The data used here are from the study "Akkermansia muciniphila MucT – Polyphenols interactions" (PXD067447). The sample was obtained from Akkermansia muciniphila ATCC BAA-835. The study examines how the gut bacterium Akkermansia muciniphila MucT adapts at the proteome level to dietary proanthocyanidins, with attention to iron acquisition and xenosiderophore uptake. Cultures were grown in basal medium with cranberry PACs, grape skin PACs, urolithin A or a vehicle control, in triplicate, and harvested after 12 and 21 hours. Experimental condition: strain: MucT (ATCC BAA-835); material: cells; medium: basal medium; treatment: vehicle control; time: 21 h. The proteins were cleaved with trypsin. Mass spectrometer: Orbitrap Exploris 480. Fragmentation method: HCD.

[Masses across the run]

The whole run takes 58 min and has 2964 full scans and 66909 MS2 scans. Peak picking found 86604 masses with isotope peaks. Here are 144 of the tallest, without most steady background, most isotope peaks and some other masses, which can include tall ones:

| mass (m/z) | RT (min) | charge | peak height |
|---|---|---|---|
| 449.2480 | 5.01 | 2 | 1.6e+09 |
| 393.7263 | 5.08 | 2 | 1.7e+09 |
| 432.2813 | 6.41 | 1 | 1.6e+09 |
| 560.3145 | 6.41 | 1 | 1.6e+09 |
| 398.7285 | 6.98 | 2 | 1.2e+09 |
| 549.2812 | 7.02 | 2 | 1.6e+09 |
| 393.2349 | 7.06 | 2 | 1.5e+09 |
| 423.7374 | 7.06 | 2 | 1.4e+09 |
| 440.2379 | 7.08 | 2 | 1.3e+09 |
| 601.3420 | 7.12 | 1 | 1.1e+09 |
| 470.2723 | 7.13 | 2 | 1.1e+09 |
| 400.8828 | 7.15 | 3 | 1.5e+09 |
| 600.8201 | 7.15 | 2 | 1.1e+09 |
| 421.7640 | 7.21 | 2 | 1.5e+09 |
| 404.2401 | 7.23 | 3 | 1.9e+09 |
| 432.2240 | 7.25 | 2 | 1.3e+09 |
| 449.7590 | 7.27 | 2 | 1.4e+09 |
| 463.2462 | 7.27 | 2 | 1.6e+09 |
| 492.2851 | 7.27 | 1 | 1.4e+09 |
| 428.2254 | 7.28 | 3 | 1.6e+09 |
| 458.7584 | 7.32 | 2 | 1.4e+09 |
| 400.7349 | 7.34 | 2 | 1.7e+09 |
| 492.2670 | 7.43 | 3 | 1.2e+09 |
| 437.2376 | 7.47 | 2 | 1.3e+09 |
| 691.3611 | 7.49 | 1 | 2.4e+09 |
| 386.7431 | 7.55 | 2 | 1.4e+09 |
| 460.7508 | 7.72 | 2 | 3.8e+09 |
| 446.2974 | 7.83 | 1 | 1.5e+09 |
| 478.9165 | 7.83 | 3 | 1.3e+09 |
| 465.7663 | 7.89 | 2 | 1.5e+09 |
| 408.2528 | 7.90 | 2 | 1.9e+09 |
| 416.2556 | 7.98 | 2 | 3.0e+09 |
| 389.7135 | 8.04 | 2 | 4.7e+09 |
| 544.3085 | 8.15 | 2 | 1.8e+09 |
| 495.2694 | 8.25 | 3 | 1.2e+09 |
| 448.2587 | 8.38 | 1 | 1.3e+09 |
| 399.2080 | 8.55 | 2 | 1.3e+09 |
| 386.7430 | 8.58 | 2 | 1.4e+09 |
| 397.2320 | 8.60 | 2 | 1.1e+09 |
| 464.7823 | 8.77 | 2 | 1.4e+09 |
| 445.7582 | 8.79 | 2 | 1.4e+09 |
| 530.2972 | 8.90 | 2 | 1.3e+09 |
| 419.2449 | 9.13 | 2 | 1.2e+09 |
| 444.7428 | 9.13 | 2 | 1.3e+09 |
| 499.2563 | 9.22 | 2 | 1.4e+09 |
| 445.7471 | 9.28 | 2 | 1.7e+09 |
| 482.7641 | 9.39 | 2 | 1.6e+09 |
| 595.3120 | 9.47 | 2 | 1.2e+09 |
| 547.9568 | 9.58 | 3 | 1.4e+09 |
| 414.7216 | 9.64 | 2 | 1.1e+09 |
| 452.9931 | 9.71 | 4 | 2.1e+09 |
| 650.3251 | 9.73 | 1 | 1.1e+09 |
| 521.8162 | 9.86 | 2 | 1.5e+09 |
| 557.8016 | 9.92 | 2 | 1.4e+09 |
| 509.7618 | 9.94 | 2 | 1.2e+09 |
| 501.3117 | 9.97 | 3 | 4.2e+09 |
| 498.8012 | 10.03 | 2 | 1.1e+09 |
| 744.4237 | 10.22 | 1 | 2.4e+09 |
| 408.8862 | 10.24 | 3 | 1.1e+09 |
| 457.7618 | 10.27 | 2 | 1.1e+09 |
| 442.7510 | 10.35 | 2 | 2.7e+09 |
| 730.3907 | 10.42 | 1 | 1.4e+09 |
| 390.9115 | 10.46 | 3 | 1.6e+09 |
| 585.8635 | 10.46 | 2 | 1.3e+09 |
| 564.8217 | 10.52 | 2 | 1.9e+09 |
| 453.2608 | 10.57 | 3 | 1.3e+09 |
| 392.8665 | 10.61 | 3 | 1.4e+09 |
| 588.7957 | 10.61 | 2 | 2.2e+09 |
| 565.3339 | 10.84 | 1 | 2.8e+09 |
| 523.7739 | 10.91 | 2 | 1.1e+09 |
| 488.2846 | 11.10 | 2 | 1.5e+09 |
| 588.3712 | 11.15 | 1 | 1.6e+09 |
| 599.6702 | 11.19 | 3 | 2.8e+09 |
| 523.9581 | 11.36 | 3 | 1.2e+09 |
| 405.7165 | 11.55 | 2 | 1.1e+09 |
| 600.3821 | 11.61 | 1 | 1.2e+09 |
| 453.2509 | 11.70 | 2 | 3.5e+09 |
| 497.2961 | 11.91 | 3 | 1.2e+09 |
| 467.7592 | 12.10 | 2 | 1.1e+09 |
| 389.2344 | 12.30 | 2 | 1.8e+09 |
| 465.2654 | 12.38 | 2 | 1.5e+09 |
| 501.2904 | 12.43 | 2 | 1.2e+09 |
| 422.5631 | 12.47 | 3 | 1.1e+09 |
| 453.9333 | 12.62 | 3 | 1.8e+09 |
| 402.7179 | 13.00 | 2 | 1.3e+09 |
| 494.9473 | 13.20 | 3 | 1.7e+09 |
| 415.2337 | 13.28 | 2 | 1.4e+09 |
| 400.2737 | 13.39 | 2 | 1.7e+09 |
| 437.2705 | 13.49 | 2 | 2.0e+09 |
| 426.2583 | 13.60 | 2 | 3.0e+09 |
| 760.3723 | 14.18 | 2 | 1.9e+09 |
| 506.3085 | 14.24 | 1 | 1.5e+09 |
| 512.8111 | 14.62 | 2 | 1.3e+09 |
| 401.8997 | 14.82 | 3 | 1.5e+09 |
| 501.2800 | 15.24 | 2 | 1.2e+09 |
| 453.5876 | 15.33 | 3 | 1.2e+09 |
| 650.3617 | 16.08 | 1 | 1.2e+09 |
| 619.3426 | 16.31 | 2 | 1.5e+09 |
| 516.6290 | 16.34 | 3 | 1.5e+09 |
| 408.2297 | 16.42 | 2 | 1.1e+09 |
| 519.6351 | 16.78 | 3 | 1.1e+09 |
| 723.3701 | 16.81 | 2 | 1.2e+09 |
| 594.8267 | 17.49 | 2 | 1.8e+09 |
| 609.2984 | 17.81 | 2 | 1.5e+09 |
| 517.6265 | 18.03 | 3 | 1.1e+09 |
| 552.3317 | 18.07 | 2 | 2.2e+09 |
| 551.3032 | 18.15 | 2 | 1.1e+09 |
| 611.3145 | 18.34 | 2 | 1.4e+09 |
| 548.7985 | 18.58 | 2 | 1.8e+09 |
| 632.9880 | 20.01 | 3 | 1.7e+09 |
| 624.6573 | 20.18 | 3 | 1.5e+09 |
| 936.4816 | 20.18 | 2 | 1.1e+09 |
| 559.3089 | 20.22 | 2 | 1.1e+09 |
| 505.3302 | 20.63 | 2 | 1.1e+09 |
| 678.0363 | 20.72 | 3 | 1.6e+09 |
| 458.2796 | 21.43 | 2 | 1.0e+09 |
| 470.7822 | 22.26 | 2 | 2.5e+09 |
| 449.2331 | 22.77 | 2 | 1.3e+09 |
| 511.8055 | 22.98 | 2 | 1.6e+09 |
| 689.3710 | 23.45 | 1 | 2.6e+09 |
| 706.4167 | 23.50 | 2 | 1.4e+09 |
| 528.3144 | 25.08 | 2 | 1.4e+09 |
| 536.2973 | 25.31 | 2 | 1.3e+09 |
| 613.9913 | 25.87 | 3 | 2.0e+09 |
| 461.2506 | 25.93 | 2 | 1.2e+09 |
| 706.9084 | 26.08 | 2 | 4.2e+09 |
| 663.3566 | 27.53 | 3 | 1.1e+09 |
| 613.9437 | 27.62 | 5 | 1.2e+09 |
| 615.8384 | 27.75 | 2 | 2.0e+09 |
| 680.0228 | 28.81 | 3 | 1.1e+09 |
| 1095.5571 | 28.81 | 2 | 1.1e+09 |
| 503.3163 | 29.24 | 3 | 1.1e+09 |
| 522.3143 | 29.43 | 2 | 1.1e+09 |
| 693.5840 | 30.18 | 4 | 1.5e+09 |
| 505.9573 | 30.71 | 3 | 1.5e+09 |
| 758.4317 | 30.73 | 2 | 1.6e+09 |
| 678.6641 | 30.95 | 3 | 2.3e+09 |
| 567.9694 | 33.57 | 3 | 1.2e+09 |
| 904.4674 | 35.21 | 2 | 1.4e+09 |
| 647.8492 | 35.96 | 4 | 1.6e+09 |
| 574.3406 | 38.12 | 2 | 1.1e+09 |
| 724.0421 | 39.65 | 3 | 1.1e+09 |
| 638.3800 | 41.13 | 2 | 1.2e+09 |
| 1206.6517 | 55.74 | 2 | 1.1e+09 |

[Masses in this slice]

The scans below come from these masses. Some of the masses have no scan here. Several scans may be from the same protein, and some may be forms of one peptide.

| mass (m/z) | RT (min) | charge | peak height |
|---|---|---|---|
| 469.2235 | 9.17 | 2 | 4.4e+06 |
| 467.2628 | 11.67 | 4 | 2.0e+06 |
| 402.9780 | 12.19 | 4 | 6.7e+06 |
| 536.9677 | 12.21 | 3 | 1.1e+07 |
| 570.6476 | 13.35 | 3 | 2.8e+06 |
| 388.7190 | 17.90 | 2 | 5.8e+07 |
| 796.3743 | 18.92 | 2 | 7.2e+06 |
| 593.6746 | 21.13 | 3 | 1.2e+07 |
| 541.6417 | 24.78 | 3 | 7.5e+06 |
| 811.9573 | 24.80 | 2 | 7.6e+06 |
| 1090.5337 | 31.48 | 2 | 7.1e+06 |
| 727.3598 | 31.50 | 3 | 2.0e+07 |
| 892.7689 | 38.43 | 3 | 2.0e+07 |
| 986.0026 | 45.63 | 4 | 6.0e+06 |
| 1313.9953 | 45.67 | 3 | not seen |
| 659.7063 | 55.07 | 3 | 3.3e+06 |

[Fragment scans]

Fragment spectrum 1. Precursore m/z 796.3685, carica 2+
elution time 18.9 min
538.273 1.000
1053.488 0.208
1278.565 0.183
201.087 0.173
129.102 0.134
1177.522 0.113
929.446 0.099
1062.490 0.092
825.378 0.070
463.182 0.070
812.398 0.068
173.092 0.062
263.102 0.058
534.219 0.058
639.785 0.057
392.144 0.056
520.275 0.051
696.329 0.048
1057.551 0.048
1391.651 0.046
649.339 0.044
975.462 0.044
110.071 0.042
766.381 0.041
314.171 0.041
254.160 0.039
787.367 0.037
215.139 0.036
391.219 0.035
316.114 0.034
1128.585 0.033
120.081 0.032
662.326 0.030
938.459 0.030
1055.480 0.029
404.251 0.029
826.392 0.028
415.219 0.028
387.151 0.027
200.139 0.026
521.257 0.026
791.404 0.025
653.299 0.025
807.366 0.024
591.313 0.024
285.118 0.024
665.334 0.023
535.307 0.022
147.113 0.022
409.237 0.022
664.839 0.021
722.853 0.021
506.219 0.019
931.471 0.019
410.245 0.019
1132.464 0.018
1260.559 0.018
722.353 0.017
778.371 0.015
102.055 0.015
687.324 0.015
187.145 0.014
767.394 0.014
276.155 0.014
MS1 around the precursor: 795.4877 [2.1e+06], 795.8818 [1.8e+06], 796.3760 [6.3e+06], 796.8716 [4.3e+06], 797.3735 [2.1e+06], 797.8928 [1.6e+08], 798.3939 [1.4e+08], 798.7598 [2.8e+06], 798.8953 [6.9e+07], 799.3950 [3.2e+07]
Matched peaks: y1 147.113, y2 276.155, y3 404.251, y5 649.339, y6 812.398, y7 975.462, y8 1062.490, y9 1177.522, y10 1278.565, y10^2 639.785, y11 1391.651, y11^2 696.329, b2 201.087, b3 314.171, b4 415.219, y1-H2O 129.102, y10-H2O 1260.559, y11-H2O^2 687.324, a2 173.092, parent-H2O^2 787.367, imm E 102.055
Best candidate: AEITDSYYNMKEK
P(correct): 99%
Likely also present: FDEAAKYIDPRHE/2 at m/z 795.88, with b2 263.102, y2 285.118, b3 392.144, b4 463.182, b5 534.219, y4 538.273, y5 653.299, y6 766.381, b7 825.378, y7 929.446, b8 938.459, b9 1053.488, y9 1128.585

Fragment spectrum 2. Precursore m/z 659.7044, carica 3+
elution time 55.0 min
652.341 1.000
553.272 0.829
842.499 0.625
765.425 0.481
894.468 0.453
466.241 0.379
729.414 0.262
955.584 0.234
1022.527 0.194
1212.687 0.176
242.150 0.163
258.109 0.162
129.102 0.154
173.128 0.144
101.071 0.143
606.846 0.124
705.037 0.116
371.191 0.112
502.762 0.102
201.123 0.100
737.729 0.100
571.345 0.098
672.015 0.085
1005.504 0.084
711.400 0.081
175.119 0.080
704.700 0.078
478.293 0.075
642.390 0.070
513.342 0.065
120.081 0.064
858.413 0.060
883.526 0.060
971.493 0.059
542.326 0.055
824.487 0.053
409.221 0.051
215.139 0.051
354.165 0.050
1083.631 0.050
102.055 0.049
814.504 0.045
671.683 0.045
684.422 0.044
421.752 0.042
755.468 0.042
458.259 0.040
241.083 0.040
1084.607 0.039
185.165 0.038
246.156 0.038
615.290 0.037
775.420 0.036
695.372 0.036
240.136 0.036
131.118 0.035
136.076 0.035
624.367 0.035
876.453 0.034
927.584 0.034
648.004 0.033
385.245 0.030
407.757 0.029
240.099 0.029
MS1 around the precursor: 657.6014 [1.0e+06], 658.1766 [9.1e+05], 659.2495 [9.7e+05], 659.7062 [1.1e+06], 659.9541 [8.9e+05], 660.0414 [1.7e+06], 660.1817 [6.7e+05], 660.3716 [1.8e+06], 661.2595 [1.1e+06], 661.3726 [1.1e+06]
Matched peaks: y1 175.119, y2 246.156, y3 409.221, y4 466.241, y5 553.272, y6 652.341, y7 765.425, y8 894.468, y9 1022.527, b2 201.123, b4 458.259, b5 571.345, b7 729.414, b8 842.499, b8^2 421.752, b9 955.584, b9^2 478.293, b10 1083.631, b10^2 542.326, b11 1212.687, b11^2 606.846, y8-H2O 876.453, y9-NH3 1005.504, y9-H2O^2 502.762, y13-NH3^2 695.372, b7-H2O 711.400, a2 173.128, a8 814.504, a9 927.584, internal QE-H2O 240.099, internal LQ 242.150, internal QE 258.109, internal LQE 371.191, internal ISAI 385.245, imm Q 101.071, imm E 102.055, imm Y 136.076
Best candidate: SLEKISAILQEIVSGYAR
P(correct): 99%

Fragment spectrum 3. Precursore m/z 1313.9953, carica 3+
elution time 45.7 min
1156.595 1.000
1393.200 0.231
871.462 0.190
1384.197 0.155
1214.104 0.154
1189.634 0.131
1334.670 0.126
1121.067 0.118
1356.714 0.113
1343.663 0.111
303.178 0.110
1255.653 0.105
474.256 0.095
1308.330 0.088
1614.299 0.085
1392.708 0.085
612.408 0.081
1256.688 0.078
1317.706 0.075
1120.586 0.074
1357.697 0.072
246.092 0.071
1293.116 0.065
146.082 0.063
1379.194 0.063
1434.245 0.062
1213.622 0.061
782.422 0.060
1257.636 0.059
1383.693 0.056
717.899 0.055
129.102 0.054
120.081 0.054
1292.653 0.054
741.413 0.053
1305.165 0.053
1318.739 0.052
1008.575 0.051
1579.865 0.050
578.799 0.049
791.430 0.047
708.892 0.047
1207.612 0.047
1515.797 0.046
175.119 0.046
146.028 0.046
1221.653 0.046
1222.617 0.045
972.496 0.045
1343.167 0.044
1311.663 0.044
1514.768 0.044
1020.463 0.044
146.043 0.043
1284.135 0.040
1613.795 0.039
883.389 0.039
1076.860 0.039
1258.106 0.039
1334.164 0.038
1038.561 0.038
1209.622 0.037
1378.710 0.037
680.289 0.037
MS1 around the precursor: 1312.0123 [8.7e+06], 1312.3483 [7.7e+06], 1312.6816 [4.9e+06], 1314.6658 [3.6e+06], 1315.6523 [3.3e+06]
Matched peaks: y1 175.119, y8 871.462, y9 972.496, y11 1156.595, y11^2 578.799, y12 1255.653, y13 1356.714, y15 1514.768, b2 246.092, b10 1189.634, b13 1579.865, b20^2 1120.586, b22^2 1213.622, b24^2 1292.653, b25^2 1343.167, b26^2 1392.708, b24-NH3^2 1284.135, b25-H2O^2 1334.164, b25-NH3^2 1334.670, b26-H2O^2 1383.693, b26-NH3^2 1384.197, parent-NH3^3 1308.330, imm F 120.081, b25^2 iso1 1343.663, b26^2 iso1 1393.200
Best candidate: MNISVLDRFLKYVSVGSQSDADSATVPSTPGQTELAR
P(correct): 90%

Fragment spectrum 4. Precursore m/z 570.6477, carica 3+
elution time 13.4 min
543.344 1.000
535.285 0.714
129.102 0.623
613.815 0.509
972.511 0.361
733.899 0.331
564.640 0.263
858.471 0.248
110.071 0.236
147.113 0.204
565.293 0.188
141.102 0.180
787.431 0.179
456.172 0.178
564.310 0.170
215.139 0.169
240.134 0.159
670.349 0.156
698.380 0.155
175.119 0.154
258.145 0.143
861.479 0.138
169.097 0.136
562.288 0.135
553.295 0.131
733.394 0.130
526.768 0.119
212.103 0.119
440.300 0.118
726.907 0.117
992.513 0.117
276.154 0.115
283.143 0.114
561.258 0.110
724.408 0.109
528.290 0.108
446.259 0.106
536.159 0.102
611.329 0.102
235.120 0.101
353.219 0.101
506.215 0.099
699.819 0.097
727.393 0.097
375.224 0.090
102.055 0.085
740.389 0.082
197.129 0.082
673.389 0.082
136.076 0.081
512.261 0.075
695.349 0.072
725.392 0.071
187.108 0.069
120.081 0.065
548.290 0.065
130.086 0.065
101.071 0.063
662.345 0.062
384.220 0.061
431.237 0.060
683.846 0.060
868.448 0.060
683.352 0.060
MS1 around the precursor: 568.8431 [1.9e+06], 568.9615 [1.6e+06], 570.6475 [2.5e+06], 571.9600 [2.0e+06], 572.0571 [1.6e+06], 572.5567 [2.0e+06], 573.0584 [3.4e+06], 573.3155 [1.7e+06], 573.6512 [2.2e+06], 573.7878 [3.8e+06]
Matched peaks: y1 175.119, y4 512.261, y5 611.329, y6 724.408, y7 861.479, y7^2 431.237, y8 992.513, y9^2 565.293, y10^2 613.815, y11^2 670.349, y12^2 726.907, b2 258.145, b2-H2O 240.134, b3-H2O 353.219, a1 102.055, parent-H2O^3 564.640, imm H 110.071
Best candidate: EKILPHMHLVEHAR
P(correct): 99%

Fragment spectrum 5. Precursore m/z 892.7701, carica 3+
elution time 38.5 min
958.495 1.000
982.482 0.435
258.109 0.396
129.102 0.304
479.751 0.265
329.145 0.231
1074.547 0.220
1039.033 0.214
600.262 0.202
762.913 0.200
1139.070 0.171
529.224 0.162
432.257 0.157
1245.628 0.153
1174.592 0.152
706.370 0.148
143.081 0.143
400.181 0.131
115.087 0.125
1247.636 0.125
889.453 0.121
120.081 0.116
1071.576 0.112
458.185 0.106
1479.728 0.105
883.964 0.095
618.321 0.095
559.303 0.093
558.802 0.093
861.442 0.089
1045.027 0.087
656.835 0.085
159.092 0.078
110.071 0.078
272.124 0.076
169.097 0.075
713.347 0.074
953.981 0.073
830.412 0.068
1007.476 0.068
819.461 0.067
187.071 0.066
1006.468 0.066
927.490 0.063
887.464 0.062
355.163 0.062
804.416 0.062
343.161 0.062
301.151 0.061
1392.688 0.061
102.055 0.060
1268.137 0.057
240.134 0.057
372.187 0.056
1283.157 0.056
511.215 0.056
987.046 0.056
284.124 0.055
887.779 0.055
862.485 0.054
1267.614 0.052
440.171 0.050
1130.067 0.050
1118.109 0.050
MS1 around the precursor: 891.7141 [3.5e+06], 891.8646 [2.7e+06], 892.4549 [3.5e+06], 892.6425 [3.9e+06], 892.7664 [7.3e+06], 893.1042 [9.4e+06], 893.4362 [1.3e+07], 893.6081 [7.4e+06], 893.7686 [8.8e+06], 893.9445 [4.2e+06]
Matched peaks: y3 432.257, y17^2 1039.033, y18^2 1074.547, b3 272.124, b5 529.224, b6 600.262, y1-H2O 129.102, y19-NH3^2 1130.067, b5-H2O 511.215, imm E 102.055, imm H 110.071, imm F 120.081
Best candidate: GDVEQAAGEYLIRDHGKEEFERK
P(correct): 55%

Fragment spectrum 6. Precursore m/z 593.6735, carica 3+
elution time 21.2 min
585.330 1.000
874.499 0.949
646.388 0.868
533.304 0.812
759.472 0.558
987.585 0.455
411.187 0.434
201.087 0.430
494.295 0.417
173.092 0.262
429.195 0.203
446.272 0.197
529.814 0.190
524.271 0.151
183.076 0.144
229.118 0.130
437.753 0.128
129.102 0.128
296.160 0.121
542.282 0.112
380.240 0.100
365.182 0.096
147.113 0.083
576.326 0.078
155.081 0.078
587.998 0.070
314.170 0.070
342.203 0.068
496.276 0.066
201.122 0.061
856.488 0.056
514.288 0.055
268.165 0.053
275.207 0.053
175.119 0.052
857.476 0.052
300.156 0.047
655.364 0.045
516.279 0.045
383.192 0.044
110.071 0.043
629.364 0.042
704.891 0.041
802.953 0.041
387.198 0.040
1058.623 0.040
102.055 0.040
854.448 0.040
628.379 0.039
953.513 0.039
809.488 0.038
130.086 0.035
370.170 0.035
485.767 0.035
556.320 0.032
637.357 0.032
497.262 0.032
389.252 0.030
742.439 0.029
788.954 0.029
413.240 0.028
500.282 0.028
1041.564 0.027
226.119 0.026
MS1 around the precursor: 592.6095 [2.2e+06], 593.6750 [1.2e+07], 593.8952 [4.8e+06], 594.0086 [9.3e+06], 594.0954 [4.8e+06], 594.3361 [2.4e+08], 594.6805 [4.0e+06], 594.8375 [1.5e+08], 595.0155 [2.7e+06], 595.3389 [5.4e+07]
Matched peaks: y1 175.119, y7 809.488, b9^2 485.767, b12^2 655.364, b13^2 704.891, b15^2 802.953, parent-NH3^3 587.998, imm E 102.055
Best candidate: RAMEAVGVRPEIVPVR
P(correct): 90%
Likely also present: EALDLLSGNKK/2 at m/z 594.34, with y1 147.113, b2 201.087, y2 275.207, b3 314.170, y3 389.252, b4 429.195, y4 446.272, y5 533.304, b5 542.282, y6 646.388, y7 759.472, y8 874.499, y9 987.585, b10 1041.564, y10 1058.623

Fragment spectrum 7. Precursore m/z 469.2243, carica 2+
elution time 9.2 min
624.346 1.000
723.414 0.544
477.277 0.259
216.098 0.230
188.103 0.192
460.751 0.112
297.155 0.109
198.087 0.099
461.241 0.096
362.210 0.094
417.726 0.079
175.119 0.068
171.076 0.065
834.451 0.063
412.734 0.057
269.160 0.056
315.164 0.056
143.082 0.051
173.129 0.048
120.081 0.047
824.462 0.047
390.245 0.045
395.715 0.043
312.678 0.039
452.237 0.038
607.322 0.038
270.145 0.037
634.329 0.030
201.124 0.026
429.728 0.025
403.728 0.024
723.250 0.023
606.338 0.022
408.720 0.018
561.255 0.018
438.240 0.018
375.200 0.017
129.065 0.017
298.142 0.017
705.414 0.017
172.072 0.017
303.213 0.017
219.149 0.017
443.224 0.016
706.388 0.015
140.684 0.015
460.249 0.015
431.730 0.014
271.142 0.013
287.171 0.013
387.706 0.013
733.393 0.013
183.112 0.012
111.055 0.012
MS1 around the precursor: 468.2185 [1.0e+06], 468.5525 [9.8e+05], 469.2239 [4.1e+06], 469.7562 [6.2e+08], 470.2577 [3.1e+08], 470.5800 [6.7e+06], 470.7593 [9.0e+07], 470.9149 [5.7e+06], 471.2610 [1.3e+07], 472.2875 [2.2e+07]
Matched peaks: y1 175.119, y4 460.249, y5 607.322, b2 129.065, y4-NH3 443.224, b2-H2O 111.055, a3 216.098, imm F 120.081
Best candidate: GADSFDVAR
P(correct): 60%
Likely also present: NTVFSSKR/2 at m/z 469.76, with y2 303.213, b3 315.164, y3 390.245, y4 477.277, y5 624.346, y6 723.414, y7 824.462

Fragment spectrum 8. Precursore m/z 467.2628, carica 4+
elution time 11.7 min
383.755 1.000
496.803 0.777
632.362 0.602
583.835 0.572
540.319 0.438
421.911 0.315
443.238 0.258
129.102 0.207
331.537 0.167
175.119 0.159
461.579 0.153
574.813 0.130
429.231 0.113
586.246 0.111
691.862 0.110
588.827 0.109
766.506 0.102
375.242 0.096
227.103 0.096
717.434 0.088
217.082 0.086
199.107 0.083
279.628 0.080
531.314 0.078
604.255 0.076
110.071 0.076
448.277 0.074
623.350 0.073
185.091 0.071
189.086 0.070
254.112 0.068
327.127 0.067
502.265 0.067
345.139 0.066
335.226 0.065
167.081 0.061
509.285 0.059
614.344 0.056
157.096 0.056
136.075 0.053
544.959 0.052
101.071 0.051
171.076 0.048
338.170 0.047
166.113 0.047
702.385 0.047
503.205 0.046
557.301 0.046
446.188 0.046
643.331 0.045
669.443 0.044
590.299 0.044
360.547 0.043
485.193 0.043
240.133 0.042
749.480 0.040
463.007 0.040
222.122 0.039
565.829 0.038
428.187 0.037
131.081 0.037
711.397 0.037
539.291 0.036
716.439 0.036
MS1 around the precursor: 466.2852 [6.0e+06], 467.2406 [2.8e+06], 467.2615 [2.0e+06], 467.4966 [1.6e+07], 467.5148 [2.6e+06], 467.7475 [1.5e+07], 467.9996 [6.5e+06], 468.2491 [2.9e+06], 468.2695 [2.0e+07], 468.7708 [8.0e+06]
Compared with scan 4, the neutral mass is about 156.10 Da heavier. Shared peaks include that scan's y1. Shifted by that mass, divided by the ion's charge: scan 4's y7^2 to 509.285 (y8^2 here), y9^2 to 643.331 (y10^2 here), y10^2 to 691.862 (y11^2 here).
Matched peaks: y1 175.119, y2^2 166.113, y8^2 509.285, y9^2 574.813, y10^2 643.331, y10^3 429.231, y11^2 691.862, y11^3 461.579, b11^3 443.238, b2-H2O 240.133, parent-NH3^4 463.007, imm H 110.071
Best candidate: EKILPHMHLVEHARR
P(correct): 70%

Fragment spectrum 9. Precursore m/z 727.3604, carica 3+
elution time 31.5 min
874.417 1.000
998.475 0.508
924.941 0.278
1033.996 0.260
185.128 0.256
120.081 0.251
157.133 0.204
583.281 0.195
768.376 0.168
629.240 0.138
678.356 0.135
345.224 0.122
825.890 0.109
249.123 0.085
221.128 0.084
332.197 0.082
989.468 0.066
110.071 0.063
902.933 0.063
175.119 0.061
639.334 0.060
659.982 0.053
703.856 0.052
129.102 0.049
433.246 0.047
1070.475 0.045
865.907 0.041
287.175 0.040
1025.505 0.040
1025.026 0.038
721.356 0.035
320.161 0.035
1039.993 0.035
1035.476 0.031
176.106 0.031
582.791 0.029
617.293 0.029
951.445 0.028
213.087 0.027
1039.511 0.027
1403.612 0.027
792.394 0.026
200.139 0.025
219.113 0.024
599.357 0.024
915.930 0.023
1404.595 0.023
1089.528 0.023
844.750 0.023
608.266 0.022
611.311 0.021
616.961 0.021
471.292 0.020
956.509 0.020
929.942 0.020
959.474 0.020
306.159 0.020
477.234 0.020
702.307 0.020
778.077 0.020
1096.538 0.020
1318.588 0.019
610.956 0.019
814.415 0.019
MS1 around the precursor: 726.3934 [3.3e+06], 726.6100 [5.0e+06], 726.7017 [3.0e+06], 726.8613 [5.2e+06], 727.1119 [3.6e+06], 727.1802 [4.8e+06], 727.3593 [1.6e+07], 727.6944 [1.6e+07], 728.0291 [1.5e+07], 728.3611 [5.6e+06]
Matched peaks: y1 175.119, y3 345.224, y6 678.356, y9 951.445, y11^2 582.791, y12^2 639.334, y13^2 703.856, y14^2 768.376, y15^2 825.890, y16^2 874.417, y17^2 924.941, y17^3 616.961, y18^2 998.475, y19^2 1033.996, b2 185.128, b3 332.197, b4 433.246, y16-NH3^2 865.907, y17-H2O^2 915.930, y18-H2O^2 989.468, a2 157.133, parent-H2O^3 721.356, internal PD 213.087, internal AF 219.113, internal FT-CO 221.128, internal FT 249.123, internal AFT 320.161, imm F 120.081, y17^3 iso1 617.293
Best candidate: IAFTPDEEIGRGTDAFDVAR
P(correct): 99%

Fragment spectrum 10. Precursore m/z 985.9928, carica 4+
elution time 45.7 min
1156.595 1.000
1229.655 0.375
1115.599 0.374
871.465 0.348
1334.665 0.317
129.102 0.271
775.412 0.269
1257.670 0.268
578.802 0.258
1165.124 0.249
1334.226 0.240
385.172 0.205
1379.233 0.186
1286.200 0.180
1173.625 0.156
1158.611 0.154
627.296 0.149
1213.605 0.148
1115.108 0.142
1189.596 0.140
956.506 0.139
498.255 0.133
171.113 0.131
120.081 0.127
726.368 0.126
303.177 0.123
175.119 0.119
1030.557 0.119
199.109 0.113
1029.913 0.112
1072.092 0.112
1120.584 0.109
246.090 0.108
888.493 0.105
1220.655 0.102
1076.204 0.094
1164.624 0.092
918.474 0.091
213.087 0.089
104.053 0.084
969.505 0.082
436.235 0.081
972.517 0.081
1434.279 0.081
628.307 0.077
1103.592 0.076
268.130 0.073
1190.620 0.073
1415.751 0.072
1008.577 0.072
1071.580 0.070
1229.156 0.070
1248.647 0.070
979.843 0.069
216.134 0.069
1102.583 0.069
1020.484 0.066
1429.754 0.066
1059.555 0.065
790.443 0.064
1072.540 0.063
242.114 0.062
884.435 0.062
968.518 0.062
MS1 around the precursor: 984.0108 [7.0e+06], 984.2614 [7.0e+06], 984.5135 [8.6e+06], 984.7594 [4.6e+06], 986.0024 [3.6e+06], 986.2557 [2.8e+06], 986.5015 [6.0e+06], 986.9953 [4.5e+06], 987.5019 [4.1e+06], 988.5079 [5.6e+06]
Matched peaks: y1 175.119, y8 871.465, y8^2 436.235, y9 972.517, y10 1059.555, y11 1156.595, y11^2 578.802, b2 246.090, b13^2 790.443, b20^2 1120.584, b22^2 1213.605, b25-NH3^2 1334.665, imm M 104.053, imm F 120.081
Best candidate: MNISVLDRFLKYVSVGSQSDADSATVPSTPGQTELAR with an M+1 precursor
P(correct): 85%

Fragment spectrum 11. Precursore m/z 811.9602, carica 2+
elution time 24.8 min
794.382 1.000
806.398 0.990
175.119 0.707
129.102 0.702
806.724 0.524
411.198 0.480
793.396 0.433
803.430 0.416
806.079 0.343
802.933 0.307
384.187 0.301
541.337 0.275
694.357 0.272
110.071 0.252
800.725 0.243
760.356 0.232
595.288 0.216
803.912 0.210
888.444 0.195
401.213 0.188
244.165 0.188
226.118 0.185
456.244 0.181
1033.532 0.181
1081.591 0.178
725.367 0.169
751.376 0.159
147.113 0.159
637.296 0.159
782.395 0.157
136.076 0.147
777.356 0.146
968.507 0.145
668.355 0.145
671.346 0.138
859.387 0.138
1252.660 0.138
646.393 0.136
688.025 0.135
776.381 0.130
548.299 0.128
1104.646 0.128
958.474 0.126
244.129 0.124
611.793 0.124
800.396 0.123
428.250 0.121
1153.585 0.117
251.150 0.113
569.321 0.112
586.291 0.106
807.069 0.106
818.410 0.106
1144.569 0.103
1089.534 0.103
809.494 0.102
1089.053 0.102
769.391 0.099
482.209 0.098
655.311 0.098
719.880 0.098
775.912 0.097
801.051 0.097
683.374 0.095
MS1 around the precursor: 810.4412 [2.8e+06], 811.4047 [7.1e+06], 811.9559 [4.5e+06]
Matched peaks: y1 175.119, y7 809.494, y12^2 646.393, b9^2 456.244, b11 1153.585, b12 1252.660, y10-NH3 1104.646, parent-NH3^2 803.430
Best candidate: AMEAVGVRPEIVPVR
P(correct): 90%
Likely also present: LADKIIVELNAAHSK/2 at m/z 811.47, with y1 147.113, b4 428.250, b5 541.337, y9 968.507, y10 1081.591

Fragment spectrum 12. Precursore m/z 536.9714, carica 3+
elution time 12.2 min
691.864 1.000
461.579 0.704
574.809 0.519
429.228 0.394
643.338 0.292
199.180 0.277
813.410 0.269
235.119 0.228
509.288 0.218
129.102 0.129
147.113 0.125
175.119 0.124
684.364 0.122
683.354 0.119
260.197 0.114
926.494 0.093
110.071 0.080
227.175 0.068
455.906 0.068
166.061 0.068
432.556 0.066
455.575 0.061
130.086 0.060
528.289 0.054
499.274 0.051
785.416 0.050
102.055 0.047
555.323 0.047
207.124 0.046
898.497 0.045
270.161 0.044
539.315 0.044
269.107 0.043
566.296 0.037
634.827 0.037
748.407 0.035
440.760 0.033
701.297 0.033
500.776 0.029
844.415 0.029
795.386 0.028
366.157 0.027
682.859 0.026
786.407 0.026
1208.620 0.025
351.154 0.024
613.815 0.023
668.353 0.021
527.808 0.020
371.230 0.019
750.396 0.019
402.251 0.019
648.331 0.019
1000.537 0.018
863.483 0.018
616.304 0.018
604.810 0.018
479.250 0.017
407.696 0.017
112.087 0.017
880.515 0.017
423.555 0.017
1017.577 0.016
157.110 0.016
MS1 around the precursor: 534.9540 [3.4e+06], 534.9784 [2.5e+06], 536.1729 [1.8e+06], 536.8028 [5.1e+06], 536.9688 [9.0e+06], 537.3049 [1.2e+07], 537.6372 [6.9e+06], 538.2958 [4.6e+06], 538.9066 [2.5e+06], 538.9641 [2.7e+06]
Matched peaks: y1 175.119, y4 539.315, y4^2 270.161, y5 668.353, y7 880.515, y7^2 440.760, y8 1017.577, y8^2 509.288, y9^2 574.809, y10^2 643.338, y10^3 429.228, y11^2 691.864, y11^3 461.579, y12^2 748.407, y12^3 499.274, b2 227.175, y1-H2O 157.110, y6-NH3 750.396, y7-NH3 863.483, y8-NH3 1000.537, y8-NH3^2 500.776, y9-NH3^2 566.296, y10-NH3^2 634.827, y11-H2O^2 682.859, y11-NH3^2 683.354, a2 199.180, internal PH-CO 207.124, internal PH 235.119, internal HM 269.107, internal PHM 366.157, internal PHMHL 616.304, imm E 102.055, imm H 110.071, imm R-NH3 112.087
Best candidate: ILPHMHLVEHARR
P(correct): 99%

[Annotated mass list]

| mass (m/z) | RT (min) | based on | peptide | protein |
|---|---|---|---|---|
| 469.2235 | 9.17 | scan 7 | GADSFDVAR (uncertain) | a variant or close relative of pepT, if the peptide is right |
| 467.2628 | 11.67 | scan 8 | EKILPHMHLVEHARR (uncertain) | pepT, if the peptide is right |
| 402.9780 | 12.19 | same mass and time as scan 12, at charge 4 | ILPHMHLVEHARR | pepT |
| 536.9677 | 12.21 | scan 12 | ILPHMHLVEHARR | pepT |
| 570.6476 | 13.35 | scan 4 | EKILPHMHLVEHAR | pepT |
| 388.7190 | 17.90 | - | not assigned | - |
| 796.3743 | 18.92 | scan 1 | AEITDSYYNMKEK | pepT |
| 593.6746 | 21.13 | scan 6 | RAMEAVGVRPEIVPVR | pepT |
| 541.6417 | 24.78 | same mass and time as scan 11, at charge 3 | AMEAVGVRPEIVPVR | pepT |
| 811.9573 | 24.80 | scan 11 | AMEAVGVRPEIVPVR | pepT |
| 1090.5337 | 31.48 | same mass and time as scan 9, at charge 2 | IAFTPDEEIGRGTDAFDVAR | pepT |
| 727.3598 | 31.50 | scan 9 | IAFTPDEEIGRGTDAFDVAR | pepT |
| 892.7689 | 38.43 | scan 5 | GDVEQAAGEYLIRDHGKEEFERK (uncertain) | a variant or close relative of pepT, if the peptide is right |
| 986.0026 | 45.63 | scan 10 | MNISVLDRFLKYVSVGSQSDADSATVPSTPGQTELAR with an M+1 precursor | pepT |
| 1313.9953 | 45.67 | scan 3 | MNISVLDRFLKYVSVGSQSDADSATVPSTPGQTELAR | pepT |
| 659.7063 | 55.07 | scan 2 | SLEKISAILQEIVSGYAR | pepT |

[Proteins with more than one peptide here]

- Scans 1, 2, 3, 4, 6, 9, 10, 11 and 12: 8 peptides of Peptidase T (pepT, B2UNN9). These scans cover residues 1-37, 170-189, 315-355 and 391-408 of its 417 residues. Scans 5, 7 and 8 may belong here too.